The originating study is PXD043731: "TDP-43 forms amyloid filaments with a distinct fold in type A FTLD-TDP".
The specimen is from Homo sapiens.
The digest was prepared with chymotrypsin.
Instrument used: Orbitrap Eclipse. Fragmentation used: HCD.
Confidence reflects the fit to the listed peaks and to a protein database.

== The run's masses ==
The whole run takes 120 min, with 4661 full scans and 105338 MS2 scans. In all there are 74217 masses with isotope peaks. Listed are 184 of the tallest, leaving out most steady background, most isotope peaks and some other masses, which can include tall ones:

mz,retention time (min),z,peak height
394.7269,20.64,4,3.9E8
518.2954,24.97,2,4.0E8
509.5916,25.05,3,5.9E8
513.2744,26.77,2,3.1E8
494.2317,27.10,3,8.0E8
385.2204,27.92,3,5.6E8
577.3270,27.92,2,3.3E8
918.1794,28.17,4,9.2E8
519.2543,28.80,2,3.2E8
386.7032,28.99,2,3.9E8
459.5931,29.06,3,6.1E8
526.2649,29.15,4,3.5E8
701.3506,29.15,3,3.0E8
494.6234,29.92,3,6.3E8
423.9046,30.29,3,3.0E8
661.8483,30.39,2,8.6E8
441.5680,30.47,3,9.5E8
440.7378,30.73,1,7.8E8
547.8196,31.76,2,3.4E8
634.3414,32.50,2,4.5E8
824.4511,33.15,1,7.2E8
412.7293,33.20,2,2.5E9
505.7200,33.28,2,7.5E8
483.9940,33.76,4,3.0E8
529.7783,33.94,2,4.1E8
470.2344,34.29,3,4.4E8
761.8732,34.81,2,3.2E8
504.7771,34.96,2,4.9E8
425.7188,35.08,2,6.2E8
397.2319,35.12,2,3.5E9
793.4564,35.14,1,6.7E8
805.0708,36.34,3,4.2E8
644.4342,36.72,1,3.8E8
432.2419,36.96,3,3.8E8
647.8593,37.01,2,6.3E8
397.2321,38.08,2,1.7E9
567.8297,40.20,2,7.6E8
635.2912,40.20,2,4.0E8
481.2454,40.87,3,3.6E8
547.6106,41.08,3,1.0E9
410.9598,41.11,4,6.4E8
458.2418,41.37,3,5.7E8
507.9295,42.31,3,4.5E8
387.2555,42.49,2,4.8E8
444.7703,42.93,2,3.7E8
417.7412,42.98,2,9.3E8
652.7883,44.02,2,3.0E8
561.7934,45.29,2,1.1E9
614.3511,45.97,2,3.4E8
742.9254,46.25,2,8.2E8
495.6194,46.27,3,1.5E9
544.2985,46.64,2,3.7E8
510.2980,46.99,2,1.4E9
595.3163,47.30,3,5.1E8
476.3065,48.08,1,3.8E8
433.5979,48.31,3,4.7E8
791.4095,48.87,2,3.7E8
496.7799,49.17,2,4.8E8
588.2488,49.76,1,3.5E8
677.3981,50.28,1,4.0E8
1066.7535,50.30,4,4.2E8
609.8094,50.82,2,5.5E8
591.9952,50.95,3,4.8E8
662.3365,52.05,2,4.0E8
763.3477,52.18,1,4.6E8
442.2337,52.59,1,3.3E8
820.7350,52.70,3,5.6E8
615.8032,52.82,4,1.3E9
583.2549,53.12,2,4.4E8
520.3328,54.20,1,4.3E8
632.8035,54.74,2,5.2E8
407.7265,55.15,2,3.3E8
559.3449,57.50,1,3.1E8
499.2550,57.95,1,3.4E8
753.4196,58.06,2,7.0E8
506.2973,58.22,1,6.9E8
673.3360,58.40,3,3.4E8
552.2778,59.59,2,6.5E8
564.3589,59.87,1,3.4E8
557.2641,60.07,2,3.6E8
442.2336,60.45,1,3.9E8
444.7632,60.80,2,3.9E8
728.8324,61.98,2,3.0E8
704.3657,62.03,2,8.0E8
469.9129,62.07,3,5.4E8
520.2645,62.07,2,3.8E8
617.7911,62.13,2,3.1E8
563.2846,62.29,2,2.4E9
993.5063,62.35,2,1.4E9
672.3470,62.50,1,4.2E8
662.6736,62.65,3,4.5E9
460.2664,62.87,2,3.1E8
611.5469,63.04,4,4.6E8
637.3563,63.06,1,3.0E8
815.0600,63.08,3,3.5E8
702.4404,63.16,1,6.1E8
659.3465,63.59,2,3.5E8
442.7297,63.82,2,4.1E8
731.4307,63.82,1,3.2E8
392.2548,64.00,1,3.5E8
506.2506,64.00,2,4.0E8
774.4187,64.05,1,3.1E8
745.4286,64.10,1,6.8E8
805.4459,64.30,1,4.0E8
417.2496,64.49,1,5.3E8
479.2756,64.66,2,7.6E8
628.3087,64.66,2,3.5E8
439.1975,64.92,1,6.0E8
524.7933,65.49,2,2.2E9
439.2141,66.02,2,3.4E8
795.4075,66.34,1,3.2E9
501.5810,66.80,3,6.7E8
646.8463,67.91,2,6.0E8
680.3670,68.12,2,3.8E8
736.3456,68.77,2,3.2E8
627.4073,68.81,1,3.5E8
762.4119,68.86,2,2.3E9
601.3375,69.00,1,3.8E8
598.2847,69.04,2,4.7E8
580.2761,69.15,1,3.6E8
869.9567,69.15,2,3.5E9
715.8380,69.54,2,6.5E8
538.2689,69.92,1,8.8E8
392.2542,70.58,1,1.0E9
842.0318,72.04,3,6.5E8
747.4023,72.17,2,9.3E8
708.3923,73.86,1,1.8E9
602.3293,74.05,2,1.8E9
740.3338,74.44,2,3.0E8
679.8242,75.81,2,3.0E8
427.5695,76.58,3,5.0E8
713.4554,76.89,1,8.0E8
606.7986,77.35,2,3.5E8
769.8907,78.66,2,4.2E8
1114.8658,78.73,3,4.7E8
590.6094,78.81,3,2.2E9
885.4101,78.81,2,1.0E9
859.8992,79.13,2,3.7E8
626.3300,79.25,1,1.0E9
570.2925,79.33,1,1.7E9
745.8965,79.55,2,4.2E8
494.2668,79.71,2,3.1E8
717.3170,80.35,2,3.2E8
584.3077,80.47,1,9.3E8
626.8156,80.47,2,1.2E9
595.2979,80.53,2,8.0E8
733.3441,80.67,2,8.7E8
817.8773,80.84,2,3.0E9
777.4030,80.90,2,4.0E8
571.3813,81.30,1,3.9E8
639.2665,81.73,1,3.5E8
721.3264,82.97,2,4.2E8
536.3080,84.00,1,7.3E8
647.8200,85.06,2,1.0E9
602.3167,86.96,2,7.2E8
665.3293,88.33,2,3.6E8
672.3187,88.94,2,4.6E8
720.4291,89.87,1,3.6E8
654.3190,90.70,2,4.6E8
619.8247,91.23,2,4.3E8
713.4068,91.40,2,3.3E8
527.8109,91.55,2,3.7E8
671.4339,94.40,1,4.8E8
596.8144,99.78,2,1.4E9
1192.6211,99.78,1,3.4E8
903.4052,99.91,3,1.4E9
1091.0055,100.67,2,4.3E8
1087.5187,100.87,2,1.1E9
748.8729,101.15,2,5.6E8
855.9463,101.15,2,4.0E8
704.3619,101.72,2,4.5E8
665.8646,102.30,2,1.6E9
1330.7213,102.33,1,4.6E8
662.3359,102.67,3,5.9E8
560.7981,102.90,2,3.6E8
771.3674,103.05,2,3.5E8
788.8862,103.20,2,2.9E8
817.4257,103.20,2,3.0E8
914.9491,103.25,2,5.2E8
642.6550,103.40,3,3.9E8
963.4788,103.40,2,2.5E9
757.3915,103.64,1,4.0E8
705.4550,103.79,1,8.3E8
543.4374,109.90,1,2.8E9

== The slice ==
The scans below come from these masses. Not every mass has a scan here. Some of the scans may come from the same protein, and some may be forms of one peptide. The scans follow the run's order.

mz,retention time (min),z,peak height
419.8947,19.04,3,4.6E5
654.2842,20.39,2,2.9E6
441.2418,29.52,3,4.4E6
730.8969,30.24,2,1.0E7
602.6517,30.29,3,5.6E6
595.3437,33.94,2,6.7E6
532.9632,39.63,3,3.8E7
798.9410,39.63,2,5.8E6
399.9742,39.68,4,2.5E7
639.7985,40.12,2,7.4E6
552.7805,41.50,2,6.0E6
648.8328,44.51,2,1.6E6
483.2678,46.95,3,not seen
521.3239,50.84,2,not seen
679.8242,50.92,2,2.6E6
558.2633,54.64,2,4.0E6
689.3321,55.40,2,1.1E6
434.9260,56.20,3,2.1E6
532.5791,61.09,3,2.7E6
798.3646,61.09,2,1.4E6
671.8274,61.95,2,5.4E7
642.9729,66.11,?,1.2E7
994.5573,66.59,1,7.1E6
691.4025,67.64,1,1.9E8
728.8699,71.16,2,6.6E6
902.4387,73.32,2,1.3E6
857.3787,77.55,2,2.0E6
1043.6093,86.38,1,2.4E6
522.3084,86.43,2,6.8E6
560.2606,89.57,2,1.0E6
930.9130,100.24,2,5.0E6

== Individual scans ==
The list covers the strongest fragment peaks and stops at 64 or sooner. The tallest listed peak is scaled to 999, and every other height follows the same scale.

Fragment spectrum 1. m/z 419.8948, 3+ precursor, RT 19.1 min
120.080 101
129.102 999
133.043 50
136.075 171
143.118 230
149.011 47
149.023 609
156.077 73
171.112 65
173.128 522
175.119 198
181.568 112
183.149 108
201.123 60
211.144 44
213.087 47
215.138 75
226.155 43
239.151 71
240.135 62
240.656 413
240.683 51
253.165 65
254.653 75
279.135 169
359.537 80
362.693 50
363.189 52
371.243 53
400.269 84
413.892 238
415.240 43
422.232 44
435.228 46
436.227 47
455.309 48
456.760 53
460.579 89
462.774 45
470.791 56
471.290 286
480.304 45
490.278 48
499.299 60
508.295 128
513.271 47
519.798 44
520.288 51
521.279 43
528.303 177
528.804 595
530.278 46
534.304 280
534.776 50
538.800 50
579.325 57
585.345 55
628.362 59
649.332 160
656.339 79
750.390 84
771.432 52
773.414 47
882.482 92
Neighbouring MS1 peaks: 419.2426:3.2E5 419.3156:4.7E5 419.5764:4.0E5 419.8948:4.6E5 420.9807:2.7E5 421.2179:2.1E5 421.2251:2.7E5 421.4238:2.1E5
Possible identities:
* IRTHTDVRPY - 0.99
Ions assigned: 279.135 y2; 435.228 y3; 534.304 y4; 649.332 y5; 750.390 y6; 371.243 b3; 508.295 b4; 254.653 b4++; 362.693 b6++; 490.278 b8++; 538.800 b9++; 253.165 b2-NH3; 480.304 a4; 413.892 prec-H2O+++; 136.075 Imm-Y

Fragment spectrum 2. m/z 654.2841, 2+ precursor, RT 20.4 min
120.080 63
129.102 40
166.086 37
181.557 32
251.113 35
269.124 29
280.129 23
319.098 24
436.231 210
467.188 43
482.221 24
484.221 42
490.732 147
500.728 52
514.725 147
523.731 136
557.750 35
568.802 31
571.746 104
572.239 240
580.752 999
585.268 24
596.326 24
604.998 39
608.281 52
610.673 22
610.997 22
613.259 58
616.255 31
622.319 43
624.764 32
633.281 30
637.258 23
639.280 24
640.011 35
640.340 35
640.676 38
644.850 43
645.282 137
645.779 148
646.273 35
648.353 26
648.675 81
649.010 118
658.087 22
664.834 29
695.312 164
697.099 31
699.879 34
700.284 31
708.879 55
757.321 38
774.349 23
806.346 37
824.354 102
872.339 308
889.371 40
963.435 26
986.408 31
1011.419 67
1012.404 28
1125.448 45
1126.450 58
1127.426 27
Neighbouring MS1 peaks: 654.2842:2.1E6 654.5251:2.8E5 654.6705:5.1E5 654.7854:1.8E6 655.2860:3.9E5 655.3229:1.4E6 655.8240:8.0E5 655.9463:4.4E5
Possible identities:
* (-17.03)-QSERESGDRNF - 0.99
Ions assigned: 166.086 y1; 280.129 y2; 436.231 y3; 608.281 y5; 695.312 y6; 824.354 y7; 490.732 y8++; 484.221 b4; 613.259 b5; 700.284 b6; 872.339 b8; 514.725 b9++; 571.746 b10++; 806.346 y7-H2O; 963.435 y8-NH3; 482.221 y8-NH3++; 467.188 b4-NH3; 1011.419 b9-NH3; 1125.448 b10-NH3; 585.268 a5; 645.282 prec-H2O++; 120.080 Imm-F; 645.779 prec-H2O++ isotope; 1126.450 b10-NH3 isotope

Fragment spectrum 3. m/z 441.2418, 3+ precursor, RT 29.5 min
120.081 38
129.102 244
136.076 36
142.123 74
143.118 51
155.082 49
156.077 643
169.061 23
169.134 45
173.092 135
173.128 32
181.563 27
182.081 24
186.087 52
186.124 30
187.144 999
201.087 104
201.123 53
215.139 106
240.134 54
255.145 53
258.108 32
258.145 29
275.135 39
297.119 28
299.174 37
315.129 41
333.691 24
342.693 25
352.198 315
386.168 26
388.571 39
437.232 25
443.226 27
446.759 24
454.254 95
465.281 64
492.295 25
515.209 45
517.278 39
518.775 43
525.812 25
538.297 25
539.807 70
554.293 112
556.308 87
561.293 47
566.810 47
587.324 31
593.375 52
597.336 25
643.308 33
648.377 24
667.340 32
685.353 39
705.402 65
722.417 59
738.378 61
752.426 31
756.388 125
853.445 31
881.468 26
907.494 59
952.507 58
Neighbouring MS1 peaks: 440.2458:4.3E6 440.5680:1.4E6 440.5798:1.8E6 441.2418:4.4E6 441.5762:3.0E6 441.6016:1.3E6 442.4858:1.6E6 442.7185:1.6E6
Possible identities:
* TIAEGQEKIPVH - 0.99
Ions assigned: 156.077 y1; 255.145 y2; 352.198 y3; 465.281 y4; 593.375 y5; 722.417 y6; 907.494 y8; 454.254 y8++; 518.775 y9++; 554.293 y10++; 215.139 b2; 952.507 b9-H2O; 187.144 a2; 173.092 internal AE-CO; 186.087 internal GQ; 201.087 internal AE; 240.134 internal EK-H2O; 258.108 internal QE; 258.145 internal EK; 297.119 internal EGQ-H2O; 315.129 internal EGQ; 386.168 internal AEGQ; 443.226 internal GQEK

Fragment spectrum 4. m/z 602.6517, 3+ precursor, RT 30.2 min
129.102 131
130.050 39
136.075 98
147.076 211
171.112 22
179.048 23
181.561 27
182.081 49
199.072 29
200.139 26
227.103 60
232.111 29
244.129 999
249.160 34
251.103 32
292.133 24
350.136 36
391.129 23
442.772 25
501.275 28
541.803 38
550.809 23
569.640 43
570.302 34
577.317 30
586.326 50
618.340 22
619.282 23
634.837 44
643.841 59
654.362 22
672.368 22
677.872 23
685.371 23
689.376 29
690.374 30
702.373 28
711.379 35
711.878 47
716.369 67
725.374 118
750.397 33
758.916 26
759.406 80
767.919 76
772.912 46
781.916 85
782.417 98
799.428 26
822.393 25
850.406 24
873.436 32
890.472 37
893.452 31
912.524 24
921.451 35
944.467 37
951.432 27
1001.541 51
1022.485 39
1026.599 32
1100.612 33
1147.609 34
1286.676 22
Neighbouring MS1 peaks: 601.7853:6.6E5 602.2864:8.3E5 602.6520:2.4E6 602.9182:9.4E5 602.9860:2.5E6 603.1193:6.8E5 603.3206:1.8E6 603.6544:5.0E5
Possible identities:
* ESAKKQSGGKVADYIPQ - 0.99
Ions assigned: 147.076 y1; 244.129 y2; 672.368 b6; 759.406 b7; 1001.541 b10; 501.275 b10++; 1100.612 b11; 550.809 b11++; 586.326 b12++; 1286.676 b13; 643.841 b13++; 725.374 b14++; 781.916 b15++; 130.050 y1-NH3; 227.103 y2-NH3; 199.072 b2-H2O; 654.362 b6-H2O; 541.803 b11-H2O++; 577.317 b12-H2O++; 634.837 b13-H2O++; 716.369 b14-H2O++; 772.912 b15-H2O++; 171.112 internal VA; 200.139 internal AK; 350.136 internal ADY; 136.075 Imm-Y; 782.417 b15++ isotope

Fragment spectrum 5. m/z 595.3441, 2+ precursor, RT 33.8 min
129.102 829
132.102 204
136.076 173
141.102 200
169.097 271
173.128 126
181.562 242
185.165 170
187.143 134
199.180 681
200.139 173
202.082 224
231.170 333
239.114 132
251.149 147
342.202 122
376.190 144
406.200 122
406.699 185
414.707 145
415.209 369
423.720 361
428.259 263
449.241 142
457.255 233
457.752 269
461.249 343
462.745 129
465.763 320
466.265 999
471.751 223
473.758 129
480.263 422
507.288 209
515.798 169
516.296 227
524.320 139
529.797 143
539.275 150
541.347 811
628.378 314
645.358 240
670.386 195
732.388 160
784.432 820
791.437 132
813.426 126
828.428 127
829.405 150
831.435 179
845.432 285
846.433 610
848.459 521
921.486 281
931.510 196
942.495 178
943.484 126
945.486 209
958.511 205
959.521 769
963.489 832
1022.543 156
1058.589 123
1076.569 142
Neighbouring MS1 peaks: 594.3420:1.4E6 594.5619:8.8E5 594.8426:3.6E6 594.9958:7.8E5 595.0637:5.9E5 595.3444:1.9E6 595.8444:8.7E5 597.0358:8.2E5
Possible identities:
* KKC(+57.02)VQSNIVL via the M+1 peak - 0.75
Ions assigned: 132.102 y1; 231.170 y2; 516.296 b4; 845.432 b7; 958.511 b8; 414.707 b7-NH3++; 415.209 b7-NH3++ isotope; 846.433 b7 isotope; 959.521 b8 isotope

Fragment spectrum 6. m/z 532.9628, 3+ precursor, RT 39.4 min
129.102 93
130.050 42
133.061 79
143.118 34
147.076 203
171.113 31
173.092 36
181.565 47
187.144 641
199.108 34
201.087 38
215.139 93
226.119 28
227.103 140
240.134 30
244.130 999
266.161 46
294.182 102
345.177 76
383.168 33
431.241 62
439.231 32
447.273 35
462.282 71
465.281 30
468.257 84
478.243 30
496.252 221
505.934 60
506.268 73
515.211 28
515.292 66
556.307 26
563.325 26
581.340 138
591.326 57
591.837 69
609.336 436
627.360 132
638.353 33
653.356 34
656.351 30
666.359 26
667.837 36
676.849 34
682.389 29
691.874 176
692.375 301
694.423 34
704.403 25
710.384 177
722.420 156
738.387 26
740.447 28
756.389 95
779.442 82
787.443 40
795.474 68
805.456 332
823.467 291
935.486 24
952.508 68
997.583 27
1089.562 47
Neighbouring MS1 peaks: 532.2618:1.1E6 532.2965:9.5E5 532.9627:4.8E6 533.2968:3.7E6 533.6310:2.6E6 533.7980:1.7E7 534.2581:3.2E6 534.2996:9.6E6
Relative to scan 3, this peptide measures about 275.16 Da heavier. Shared peaks include scan 3's b2. Shifted by that mass, divided by the ion's charge: that scan's y1 to 431.241 (y3 here), y3 to 627.360 (y5 here), y4 to 740.447 (y6 here), y6 to 997.583 (y8 here), y8++ to 591.837 (y10++ here).
Possible identities:
* TIAEGQEKIPVHKF - 0.99
Ions assigned: 294.182 y2; 431.241 y3; 627.360 y5; 740.447 y6; 997.583 y8; 563.325 y9++; 591.837 y10++; 656.351 y11++; 691.874 y12++; 215.139 b2; 952.508 b9-H2O; 187.144 a2; 447.273 internal IPVH; 462.282 internal PVHK

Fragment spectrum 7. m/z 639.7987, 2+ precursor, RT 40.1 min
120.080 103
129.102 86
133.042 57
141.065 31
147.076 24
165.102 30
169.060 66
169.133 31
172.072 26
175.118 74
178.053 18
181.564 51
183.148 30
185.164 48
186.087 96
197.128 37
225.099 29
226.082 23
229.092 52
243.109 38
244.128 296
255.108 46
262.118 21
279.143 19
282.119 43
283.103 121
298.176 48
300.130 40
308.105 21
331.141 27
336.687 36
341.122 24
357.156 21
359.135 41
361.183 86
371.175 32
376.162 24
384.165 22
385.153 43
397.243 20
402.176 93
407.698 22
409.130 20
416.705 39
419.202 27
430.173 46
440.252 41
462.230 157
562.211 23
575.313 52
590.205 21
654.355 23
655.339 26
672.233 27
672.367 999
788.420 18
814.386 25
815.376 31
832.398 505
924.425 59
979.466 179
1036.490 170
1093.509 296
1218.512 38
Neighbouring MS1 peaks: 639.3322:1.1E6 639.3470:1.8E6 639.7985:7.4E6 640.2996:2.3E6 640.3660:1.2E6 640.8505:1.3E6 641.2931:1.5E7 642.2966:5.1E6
Possible identities:
* ANGGFC(+57.02)PITGER - 0.98
Ions assigned: 175.118 y1; 361.183 y3; 462.230 y4; 575.313 y5; 672.367 y6; 336.687 y6++; 832.398 y7; 416.705 y7++; 979.466 y8; 1036.490 y9; 1093.509 y10; 186.087 b2; 243.109 b3; 300.130 b4; 654.355 y6-H2O; 655.339 y6-NH3; 814.386 y7-H2O; 815.376 y7-NH3; 407.698 y7-H2O++; 169.060 b2-NH3; 225.099 b3-H2O; 226.082 b3-NH3; 282.119 b4-H2O; 283.103 b4-NH3; 430.173 b5-NH3; 590.205 b6-NH3; 172.072 internal NG; 229.092 internal NGG; 262.118 internal GGF; 308.105 internal FC(+57.02); 371.175 internal C(+57.02)PI; 376.162 internal NGGF; 120.080 Imm-F; 133.042 Imm-C(cam)

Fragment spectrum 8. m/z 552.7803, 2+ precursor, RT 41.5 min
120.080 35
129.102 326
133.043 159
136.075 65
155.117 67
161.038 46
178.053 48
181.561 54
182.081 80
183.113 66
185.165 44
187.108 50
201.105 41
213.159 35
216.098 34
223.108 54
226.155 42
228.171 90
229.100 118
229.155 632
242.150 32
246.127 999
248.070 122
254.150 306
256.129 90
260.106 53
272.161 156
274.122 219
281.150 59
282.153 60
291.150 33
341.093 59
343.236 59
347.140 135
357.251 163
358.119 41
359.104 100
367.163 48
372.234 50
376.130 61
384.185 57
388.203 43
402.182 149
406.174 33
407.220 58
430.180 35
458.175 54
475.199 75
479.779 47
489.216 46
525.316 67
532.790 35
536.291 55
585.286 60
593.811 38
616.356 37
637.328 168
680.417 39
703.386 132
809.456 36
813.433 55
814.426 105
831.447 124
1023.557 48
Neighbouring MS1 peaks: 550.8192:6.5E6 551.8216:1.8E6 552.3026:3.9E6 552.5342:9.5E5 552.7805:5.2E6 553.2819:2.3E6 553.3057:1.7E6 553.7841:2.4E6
Possible identities:
* C(+57.02)LQSC(+57.02)VKPL - 0.99
Ions assigned: 229.155 y2; 357.251 y3; 616.356 y5; 703.386 y6; 831.447 y7; 274.122 b2; 402.182 b3; 489.216 b4; 813.433 y7-H2O; 814.426 y7-NH3; 407.220 y7-H2O++; 133.043 a1; 246.127 a2; 216.098 internal QS; 226.155 internal KP; 228.171 internal VK; 242.150 internal LQ; 248.070 internal SC(+57.02); 260.106 internal C(+57.02)V; 347.140 internal SC(+57.02)V; 358.119 internal QSC(+57.02)-H2O; 376.130 internal QSC(+57.02); 388.203 internal C(+57.02)VK; 475.199 internal QSC(+57.02)V

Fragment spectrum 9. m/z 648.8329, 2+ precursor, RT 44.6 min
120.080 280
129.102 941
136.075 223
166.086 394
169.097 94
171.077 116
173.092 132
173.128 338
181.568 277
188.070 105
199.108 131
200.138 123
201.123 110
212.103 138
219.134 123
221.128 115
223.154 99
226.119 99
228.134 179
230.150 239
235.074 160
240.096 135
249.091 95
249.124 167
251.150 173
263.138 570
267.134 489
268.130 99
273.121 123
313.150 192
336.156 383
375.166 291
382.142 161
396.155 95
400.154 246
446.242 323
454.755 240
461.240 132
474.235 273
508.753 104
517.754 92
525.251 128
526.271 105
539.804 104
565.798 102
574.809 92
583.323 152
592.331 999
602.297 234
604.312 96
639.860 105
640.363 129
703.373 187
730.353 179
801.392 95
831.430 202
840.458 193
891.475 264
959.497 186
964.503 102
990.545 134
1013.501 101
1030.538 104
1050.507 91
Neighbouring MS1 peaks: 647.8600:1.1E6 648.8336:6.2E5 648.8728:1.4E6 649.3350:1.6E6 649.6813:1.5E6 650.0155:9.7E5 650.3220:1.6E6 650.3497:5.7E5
Possible identities:
* TKPNYVQQATF - 0.99
Ions assigned: 166.086 y1; 267.134 y2; 230.150 b2; 604.312 b5; 703.373 b6; 831.430 b7; 959.497 b8; 1030.538 b9; 249.124 y2-H2O; 1050.507 y9-NH3; 1013.501 b9-NH3; 375.166 internal PNY; 474.235 internal PNYV; 602.297 internal PNYVQ; 730.353 internal PNYVQQ; 120.080 Imm-F; 136.075 Imm-Y

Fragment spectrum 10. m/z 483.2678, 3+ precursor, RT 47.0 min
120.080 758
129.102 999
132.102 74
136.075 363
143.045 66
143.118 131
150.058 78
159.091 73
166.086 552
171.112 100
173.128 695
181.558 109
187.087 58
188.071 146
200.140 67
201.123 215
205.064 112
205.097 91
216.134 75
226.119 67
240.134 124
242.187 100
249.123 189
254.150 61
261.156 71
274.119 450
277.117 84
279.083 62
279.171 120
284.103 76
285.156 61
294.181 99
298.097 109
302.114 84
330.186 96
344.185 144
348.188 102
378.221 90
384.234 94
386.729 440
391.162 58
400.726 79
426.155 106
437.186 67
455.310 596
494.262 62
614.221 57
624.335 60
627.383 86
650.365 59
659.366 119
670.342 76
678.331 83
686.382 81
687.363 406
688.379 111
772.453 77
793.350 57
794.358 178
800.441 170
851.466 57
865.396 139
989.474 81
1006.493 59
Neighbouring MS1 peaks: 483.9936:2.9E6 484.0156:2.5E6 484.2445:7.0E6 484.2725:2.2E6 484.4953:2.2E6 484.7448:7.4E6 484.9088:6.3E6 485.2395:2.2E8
Possible identities:
* SLIKQGVNNAEKF - 0.90
Ions assigned: 166.086 y1; 294.181 y2; 494.262 y4; 1006.493 y9; 624.335 y11++; 201.123 b2; 627.383 b6; 989.474 y9-NH3; 173.128 a2; 285.156 internal QGV; 120.080 Imm-F

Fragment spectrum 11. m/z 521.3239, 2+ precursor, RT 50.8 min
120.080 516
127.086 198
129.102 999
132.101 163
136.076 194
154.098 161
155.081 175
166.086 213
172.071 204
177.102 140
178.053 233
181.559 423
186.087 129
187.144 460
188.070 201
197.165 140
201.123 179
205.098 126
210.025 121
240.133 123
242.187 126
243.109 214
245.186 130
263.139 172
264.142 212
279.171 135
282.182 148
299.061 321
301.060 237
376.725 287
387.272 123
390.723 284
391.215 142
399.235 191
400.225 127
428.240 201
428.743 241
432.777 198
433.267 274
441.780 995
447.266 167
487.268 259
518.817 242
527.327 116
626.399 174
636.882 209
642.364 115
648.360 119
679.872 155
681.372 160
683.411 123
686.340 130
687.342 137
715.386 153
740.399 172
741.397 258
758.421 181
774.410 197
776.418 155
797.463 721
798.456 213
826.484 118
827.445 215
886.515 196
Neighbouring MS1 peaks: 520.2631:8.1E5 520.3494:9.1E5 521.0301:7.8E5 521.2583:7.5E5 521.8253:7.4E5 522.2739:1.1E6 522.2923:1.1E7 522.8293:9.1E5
Possible identities:
* ERKLVGNIL - 0.80
Ions assigned: 132.101 y1; 245.186 y2; 527.327 b4; 626.399 b5; 797.463 b7; 399.235 b7++; 390.723 b7-NH3++; 447.266 b8-NH3++

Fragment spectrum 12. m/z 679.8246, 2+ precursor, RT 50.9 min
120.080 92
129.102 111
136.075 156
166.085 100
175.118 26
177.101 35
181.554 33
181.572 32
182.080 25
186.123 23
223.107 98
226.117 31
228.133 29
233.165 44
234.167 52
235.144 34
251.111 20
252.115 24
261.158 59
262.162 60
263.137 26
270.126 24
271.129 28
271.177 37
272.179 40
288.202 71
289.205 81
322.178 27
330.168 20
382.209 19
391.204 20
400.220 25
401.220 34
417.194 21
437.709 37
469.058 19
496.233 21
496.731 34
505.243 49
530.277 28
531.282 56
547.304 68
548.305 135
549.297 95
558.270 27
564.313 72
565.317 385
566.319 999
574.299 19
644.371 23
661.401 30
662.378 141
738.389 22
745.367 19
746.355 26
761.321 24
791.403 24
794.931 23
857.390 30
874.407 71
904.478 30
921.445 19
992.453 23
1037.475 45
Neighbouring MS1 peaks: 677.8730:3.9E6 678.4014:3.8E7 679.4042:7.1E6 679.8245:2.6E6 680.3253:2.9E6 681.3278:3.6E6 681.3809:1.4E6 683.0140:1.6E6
Possible identities:
* LNKM(+15.99)AGNEYVGF - 0.99
Ions assigned: 166.085 y1; 223.107 y2; 322.178 y3; 228.133 b2; 574.299 b5; 745.367 b7; 874.407 b8; 437.709 b8++; 1037.475 b9; 857.390 b8-NH3; 120.080 Imm-F; 136.075 Imm-Y

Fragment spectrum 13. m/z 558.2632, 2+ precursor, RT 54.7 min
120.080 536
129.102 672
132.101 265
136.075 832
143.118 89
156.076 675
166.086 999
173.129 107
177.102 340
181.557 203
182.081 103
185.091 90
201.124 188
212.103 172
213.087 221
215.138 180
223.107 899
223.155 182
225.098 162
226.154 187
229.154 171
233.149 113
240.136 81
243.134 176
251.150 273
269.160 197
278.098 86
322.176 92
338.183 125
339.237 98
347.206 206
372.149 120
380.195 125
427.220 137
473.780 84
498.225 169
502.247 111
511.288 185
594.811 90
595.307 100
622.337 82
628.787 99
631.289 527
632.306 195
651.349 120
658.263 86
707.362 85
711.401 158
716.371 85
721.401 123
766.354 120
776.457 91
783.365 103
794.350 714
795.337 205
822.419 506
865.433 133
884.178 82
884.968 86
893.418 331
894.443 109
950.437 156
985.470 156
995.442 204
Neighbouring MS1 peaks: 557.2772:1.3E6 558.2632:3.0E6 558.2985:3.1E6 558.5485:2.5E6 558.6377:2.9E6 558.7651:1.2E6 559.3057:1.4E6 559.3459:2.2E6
Compared with scan 12, this peptide measures about 243.12 Da lighter. Shared peaks include scan 12's y1, y2 and y3. Shifted by that mass: scan 12's b7 to 502.247 (b5 here), b8 to 631.289 (b6 here), b9 to 794.350 (b7 here).
Possible identities:
* KMAGNEYVGF - 0.99
Ions assigned: 166.086 y1; 223.107 y2; 322.176 y3; 502.247 b5; 631.289 b6; 794.350 b7; 893.418 b8; 950.437 b9; 766.354 a7; 372.149 internal AGNE; 120.080 Imm-F; 136.075 Imm-Y

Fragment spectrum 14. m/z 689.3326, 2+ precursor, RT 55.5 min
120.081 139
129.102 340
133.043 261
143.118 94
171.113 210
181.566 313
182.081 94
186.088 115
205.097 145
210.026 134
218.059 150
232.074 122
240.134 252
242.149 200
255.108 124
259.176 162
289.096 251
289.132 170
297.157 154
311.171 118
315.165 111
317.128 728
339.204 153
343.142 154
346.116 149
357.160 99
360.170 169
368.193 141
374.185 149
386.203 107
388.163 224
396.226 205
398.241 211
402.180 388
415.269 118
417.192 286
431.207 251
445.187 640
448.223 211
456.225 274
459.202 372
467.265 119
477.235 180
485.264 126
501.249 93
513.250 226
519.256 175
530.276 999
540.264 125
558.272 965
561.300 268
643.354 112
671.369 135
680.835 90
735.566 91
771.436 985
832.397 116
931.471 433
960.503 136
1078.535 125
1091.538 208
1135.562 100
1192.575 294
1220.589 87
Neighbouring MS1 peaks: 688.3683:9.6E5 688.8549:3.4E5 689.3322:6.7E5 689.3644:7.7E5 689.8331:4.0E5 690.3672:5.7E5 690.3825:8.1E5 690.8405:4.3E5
Relative to scan 7, this peptide measures about 99.07 Da heavier. Shared peaks include scan 7's b2. Moved by the same mass: scan 7's y4 to 561.300 (y5 here), y6 to 771.436 (y7 here), y7 to 931.471 (y8 here), y8 to 1078.535 (y9 here), y9 to 1135.562 (y10 here).
Possible identities:
* ANGGFC(+57.02)PITGERV - 0.99
Ions assigned: 561.300 y5; 771.436 y7; 931.471 y8; 1078.535 y9; 1135.562 y10; 1192.575 y11; 186.088 b2; 386.203 y3-NH3; 120.081 Imm-F; 133.043 Imm-C(cam)

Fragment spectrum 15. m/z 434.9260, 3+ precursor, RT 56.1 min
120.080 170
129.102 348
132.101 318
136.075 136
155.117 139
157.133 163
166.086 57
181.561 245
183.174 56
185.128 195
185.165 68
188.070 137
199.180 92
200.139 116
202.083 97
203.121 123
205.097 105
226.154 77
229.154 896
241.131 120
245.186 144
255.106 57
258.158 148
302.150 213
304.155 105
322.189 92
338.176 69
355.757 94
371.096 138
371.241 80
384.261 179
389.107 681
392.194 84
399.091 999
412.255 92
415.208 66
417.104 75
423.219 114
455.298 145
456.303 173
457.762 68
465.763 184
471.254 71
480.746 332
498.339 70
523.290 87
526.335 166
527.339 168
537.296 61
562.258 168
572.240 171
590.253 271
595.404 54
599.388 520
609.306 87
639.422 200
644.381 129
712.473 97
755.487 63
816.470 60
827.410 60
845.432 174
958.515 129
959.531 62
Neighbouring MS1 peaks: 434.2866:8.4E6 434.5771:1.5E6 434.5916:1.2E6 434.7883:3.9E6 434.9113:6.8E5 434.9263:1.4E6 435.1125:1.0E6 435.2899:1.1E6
Possible identities:
* KKC(+57.02)VQSNIVLL via the M+1 peak - 0.85
Ions assigned: 132.101 y1; 245.186 y2; 129.102 b2++; 845.432 b7; 423.219 b7++; 958.515 b8

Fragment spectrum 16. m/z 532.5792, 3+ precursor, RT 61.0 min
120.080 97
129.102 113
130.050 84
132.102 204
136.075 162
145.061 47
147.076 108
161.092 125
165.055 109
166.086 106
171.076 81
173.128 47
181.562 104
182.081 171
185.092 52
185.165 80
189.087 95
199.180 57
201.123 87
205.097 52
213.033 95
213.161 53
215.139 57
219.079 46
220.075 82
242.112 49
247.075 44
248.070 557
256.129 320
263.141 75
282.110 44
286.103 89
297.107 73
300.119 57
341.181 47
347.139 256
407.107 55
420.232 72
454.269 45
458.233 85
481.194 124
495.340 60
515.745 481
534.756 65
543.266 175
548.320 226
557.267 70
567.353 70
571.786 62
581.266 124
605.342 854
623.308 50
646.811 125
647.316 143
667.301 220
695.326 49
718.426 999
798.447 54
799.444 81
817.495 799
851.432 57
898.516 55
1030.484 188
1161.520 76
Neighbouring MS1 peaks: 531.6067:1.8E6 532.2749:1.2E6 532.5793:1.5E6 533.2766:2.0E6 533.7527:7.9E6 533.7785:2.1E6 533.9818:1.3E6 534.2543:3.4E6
Possible identities:
* TSDPRLKEC(+57.02)MDML - 0.90
Ions assigned: 132.102 y1; 263.141 y2; 646.811 y10++; 189.087 b2; 557.267 b5; 798.447 b7; 667.301 b11++; 171.076 b2-H2O; 286.103 b3-H2O; 161.092 a2; 647.316 y10++ isotope

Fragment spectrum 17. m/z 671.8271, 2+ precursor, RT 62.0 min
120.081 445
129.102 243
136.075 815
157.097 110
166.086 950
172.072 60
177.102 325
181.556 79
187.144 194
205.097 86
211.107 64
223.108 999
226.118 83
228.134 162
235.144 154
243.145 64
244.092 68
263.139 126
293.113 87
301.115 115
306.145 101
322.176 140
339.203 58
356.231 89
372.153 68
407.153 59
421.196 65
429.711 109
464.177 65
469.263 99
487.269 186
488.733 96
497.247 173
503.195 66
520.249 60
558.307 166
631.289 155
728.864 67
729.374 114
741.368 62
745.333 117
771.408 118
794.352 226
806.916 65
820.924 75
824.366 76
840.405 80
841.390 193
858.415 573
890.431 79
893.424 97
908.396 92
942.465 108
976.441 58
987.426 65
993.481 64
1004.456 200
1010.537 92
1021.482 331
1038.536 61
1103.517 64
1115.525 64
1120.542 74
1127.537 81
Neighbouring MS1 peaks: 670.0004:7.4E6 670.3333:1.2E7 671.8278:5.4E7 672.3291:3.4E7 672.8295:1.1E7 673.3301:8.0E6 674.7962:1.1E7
Against scan 12, the neutral mass is about 16.00 Da lighter. Shared peaks include that scan's b2, y1, y2 and y3. Moved by the same mass, divided by the ion's charge: scan 12's b5 to 558.307, b7 to 729.374, b8 to 858.415, b8++ to 429.711, b9 to 1021.482.
Possible identities:
* LNKMAGNEYVGF - 0.99
Ions assigned: 166.086 y1; 223.108 y2; 322.176 y3; 987.426 y9; 1115.525 y10; 228.134 b2; 356.231 b3; 487.269 b4; 558.307 b5; 729.374 b7; 858.415 b8; 429.711 b8++; 1021.482 b9; 1120.542 b10; 205.097 y2-H2O; 211.107 b2-NH3; 339.203 b3-NH3; 469.263 b4-H2O; 840.405 b8-H2O; 841.390 b8-NH3; 421.196 b8-NH3++; 1004.456 b9-NH3; 1103.517 b10-NH3; 993.481 a9; 129.102 internal VG-CO; 157.097 internal VG; 172.072 internal GN; 235.144 internal YV-CO; 243.145 internal NK; 244.092 internal NE; 263.139 internal YV; 293.113 internal EY; 301.115 internal GNE; 372.153 internal AGNE; 464.177 internal GNEY; 120.081 Imm-F; 136.075 Imm-Y

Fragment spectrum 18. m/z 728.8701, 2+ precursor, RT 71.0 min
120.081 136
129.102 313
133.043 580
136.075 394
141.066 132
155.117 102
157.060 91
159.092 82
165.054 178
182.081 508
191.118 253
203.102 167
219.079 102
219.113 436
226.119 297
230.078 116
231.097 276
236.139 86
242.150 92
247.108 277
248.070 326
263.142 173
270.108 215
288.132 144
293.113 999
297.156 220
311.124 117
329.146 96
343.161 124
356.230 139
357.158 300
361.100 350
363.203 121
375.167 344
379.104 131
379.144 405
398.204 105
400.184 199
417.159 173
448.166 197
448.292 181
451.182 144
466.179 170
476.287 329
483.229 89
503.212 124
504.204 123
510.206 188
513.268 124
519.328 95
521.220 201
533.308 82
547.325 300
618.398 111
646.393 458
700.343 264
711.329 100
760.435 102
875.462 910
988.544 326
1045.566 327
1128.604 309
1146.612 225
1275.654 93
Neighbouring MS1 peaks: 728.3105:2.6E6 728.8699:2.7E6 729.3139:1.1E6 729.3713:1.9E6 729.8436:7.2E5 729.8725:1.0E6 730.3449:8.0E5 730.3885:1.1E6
Possible identities:
* KYAIAVNDLGTEY - 0.99
Ions assigned: 182.081 y1; 311.124 y2; 363.203 b3; 476.287 b4; 547.325 b5; 646.393 b6; 760.435 b7; 875.462 b8; 988.544 b9; 1045.566 b10; 1146.612 b11; 1275.654 b12; 293.113 y2-H2O; 451.182 y4-H2O; 1128.604 b11-H2O; 448.292 a4; 519.328 a5; 618.398 a6; 329.146 internal VND; 343.161 internal NDL; 400.184 internal AVND; 136.075 Imm-Y

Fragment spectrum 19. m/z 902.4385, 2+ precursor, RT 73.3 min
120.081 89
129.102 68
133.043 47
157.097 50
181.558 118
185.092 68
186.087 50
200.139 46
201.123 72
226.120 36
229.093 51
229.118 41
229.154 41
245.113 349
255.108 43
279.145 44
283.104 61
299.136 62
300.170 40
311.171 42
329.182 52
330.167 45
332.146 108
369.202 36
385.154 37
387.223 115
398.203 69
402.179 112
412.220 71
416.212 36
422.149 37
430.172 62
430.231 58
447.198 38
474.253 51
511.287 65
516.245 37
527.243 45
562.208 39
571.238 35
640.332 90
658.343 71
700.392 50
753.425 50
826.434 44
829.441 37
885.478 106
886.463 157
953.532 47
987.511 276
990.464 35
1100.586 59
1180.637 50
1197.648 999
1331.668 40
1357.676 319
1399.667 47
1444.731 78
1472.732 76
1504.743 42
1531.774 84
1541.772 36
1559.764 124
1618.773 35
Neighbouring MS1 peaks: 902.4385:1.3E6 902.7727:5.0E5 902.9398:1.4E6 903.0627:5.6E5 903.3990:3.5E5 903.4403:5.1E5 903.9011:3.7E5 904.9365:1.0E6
Compared with scan 14, the neutral mass is about 426.21 Da heavier. Shared peaks include scan 14's b2. Moved by the same mass: that scan's y5 to 987.511 (y9 here), y7 to 1197.648 (y11 here), y8 to 1357.676 (y12 here), y9 to 1504.743 (y13 here).
Possible identities:
* ANGGFC(+57.02)PITGERVLSPE - 0.99
Ions assigned: 245.113 y2; 332.146 y3; 700.392 y6; 829.441 y7; 886.463 y8; 987.511 y9; 1100.586 y10; 1197.648 y11; 1357.676 y12; 1504.743 y13; 186.087 b2; 447.198 b5; 1472.732 b14; 1559.764 b15; 283.104 b4-NH3; 430.172 b5-NH3; 1444.731 a14; 1531.774 a15; 157.097 internal SP-CO; 185.092 internal SP; 201.123 internal LS; 229.093 internal NGG; 422.149 internal GGFC(+57.02); 120.081 Imm-F; 133.043 Imm-C(cam)

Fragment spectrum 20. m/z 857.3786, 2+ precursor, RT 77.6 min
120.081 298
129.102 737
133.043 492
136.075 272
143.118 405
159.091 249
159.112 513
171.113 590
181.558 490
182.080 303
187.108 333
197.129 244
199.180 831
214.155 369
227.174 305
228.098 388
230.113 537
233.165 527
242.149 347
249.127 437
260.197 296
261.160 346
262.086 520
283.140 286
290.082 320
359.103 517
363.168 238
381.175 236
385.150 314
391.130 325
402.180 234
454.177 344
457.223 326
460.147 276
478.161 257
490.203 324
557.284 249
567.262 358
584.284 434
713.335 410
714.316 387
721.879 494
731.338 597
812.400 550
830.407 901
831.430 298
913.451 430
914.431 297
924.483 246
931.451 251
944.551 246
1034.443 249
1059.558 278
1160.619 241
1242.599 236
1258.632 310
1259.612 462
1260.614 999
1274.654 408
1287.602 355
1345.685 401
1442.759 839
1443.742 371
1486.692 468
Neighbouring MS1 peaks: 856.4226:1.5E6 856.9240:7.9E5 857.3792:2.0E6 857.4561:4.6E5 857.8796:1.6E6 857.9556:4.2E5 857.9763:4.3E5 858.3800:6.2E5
Possible identities:
* QLC(+57.02)SIEVTC(+57.02)ESASVM - 0.90
Ions assigned: 249.127 y2; 242.149 b2; 402.180 b3; 731.338 b6; 830.407 b7; 931.451 b8; 385.150 b3-NH3; 584.284 b5-H2O; 713.335 b6-H2O; 714.316 b6-NH3; 812.400 b7-H2O; 913.451 b8-H2O; 914.431 b8-NH3; 214.155 a2; 391.130 internal TC(+57.02)E; 478.161 internal TC(+57.02)ES; 133.043 Imm-C(cam)

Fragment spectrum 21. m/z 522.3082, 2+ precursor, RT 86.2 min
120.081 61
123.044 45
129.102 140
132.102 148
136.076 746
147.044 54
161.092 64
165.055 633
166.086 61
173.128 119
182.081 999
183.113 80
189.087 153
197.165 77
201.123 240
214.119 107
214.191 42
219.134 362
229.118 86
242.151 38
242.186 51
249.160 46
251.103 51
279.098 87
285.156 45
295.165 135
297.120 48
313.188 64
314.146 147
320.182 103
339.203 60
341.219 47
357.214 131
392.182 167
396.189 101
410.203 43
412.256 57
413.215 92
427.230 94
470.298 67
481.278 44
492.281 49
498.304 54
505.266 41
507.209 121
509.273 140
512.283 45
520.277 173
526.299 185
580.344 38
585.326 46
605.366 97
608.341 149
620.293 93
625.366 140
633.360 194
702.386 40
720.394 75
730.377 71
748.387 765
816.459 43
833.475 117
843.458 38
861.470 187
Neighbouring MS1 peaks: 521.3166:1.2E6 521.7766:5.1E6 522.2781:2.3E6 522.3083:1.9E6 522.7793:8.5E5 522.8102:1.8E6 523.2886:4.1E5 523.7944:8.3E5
Possible identities:
* VNAGAIVVTSL - 0.99
Ions assigned: 132.102 y1; 219.134 y2; 320.182 y3; 214.119 b2; 285.156 b3; 413.215 b5; 526.299 b6; 625.366 b7; 201.123 y2-H2O; 396.189 b5-NH3; 509.273 b6-NH3; 608.341 b7-NH3; 498.304 a6; 242.151 internal GAI; 313.188 internal AGAI; 314.146 internal NAGA; 341.219 internal GAIV

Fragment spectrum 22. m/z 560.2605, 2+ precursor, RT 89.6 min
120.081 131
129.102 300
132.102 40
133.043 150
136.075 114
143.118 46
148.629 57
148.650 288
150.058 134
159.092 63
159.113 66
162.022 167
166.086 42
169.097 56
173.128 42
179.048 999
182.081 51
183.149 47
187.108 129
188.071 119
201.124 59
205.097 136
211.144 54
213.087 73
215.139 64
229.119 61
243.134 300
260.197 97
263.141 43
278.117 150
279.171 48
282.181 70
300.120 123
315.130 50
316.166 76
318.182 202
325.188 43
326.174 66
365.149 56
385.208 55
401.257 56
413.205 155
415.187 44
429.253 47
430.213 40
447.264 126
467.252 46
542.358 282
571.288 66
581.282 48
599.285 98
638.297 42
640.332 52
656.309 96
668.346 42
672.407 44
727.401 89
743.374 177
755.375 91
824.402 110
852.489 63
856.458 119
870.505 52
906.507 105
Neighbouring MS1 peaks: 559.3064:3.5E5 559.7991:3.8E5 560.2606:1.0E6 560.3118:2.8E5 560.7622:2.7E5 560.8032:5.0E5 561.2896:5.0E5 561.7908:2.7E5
Possible identities:
* SPDLWGVSVC(+57.02) - 0.99
Ions assigned: 179.048 y1; 278.117 y2; 365.149 y3; 300.120 b3; 413.205 b4; 599.285 b5; 656.309 b6; 755.375 b7; 638.297 b6-H2O; 824.402 b8-H2O; 385.208 a4; 571.288 a5; 326.174 internal PDL; 430.213 internal WGVS; 668.346 internal PDLWGV; 133.043 Imm-C(cam); 159.092 Imm-W

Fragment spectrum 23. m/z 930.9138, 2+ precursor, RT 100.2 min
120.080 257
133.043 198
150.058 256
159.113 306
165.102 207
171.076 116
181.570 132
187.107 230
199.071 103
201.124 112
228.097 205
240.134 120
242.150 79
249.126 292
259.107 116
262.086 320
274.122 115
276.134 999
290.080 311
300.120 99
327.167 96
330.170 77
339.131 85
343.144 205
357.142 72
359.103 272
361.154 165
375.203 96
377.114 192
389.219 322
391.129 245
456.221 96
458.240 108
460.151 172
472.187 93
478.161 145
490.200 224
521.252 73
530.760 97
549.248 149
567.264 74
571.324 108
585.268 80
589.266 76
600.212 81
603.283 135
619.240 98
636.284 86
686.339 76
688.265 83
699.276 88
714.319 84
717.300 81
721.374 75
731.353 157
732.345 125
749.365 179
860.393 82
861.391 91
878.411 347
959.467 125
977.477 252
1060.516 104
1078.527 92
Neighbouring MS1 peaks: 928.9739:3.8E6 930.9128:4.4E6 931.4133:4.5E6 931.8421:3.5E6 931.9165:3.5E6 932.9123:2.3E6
Compared with scan 20, this peptide measures about 147.07 Da heavier. The peaks in common include that scan's y2. Moved by the same mass: that scan's b2 to 389.219 (b3 here), b3 to 549.248 (b4 here), b6 to 878.411 (b7 here), b7 to 977.477 (b8 here), b8 to 1078.527 (b9 here).
Possible identities:
* FQLC(+57.02)SIEVTC(+57.02)ESASVM - 0.99
Ions assigned: 150.058 y1; 249.126 y2; 276.134 b2; 389.219 b3; 549.248 b4; 636.284 b5; 749.365 b6; 878.411 b7; 977.477 b8; 1078.527 b9; 259.107 b2-NH3; 731.353 b6-H2O; 732.345 b6-NH3; 860.393 b7-H2O; 959.467 b8-H2O; 1060.516 b9-H2O; 521.252 a4; 721.374 a6; 343.144 internal LC(+57.02)S-H2O; 359.103 internal C(+57.02)ES-H2O; 361.154 internal LC(+57.02)S; 377.114 internal C(+57.02)ES; 391.129 internal TC(+57.02)E; 478.161 internal TC(+57.02)ES; 490.200 internal C(+57.02)SIE; 120.080 Imm-F; 133.043 Imm-C(cam)

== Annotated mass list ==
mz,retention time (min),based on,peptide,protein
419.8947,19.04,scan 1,IRTHTDVRPY,HIVEP2 (or a close relative)
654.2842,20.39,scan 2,(-17.03)-QSERESGDRNF,GLS
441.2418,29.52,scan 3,TIAEGQEKIPVH,GLS
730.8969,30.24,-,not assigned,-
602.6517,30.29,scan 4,ESAKKQSGGKVADYIPQ,GLS
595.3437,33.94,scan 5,KKC(+57.02)VQSNIVL via the M+1 peak (uncertain),"GLS, if the peptide is right"
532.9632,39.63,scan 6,TIAEGQEKIPVHKF,GLS
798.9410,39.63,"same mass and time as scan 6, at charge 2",TIAEGQEKIPVHKF,GLS
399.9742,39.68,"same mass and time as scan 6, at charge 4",TIAEGQEKIPVHKF,GLS
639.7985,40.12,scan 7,ANGGFC(+57.02)PITGER,GLS
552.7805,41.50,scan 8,C(+57.02)LQSC(+57.02)VKPL,GLS (or a close relative)
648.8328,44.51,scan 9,TKPNYVQQATF,HIVEP2
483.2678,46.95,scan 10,SLIKQGVNNAEKF,GLS
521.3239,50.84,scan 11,ERKLVGNIL (uncertain),"HIVEP2, if the peptide is right"
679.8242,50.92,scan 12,LNKM(+15.99)AGNEYVGF,GLS
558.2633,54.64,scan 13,KMAGNEYVGF,GLS
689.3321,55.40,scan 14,ANGGFC(+57.02)PITGERV,GLS
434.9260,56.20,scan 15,KKC(+57.02)VQSNIVLL via the M+1 peak,GLS
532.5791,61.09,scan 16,TSDPRLKEC(+57.02)MDML,GLS
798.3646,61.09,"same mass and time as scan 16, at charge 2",TSDPRLKEC(+57.02)MDML,GLS
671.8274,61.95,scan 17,LNKMAGNEYVGF,GLS
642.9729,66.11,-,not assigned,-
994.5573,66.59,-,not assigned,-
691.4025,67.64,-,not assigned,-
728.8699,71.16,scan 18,KYAIAVNDLGTEY,GLS
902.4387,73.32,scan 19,ANGGFC(+57.02)PITGERVLSPE,GLS
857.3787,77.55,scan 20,QLC(+57.02)SIEVTC(+57.02)ESASVM,GLS
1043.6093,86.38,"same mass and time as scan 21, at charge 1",VNAGAIVVTSL,GLS
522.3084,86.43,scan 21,VNAGAIVVTSL,GLS
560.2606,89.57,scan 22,SPDLWGVSVC(+57.02),GLS
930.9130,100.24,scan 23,FQLC(+57.02)SIEVTC(+57.02)ESASVM,GLS

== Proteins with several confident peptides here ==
- Scans 1 and 9: 2 peptides of Transcription factor HIVEP2 (HIVEP2, P31629). These scans cover residues 1655-1665 and 1818-1827 of its 2446 residues. 1 of the peptides could also come from a close relative. Scan 11 may belong here too.
- Scans 2, 3, 4, 6, 7, 8, 10, 12, 13, 14, 15, 16, 17, 18, 19, 20, 21, 22 and 23: 18 peptides of Glutaminase kidney isoform, mitochondrial (GLS, O94925). These scans cover residues 146-159, 170-182, 201-211, 236-252, 257-266, 283-304, 334-355, 362-373, 379-389, 415-430 and 435-451 of its 669 residues. 1 of the peptides could also come from a close relative. Scan 5 may belong here too.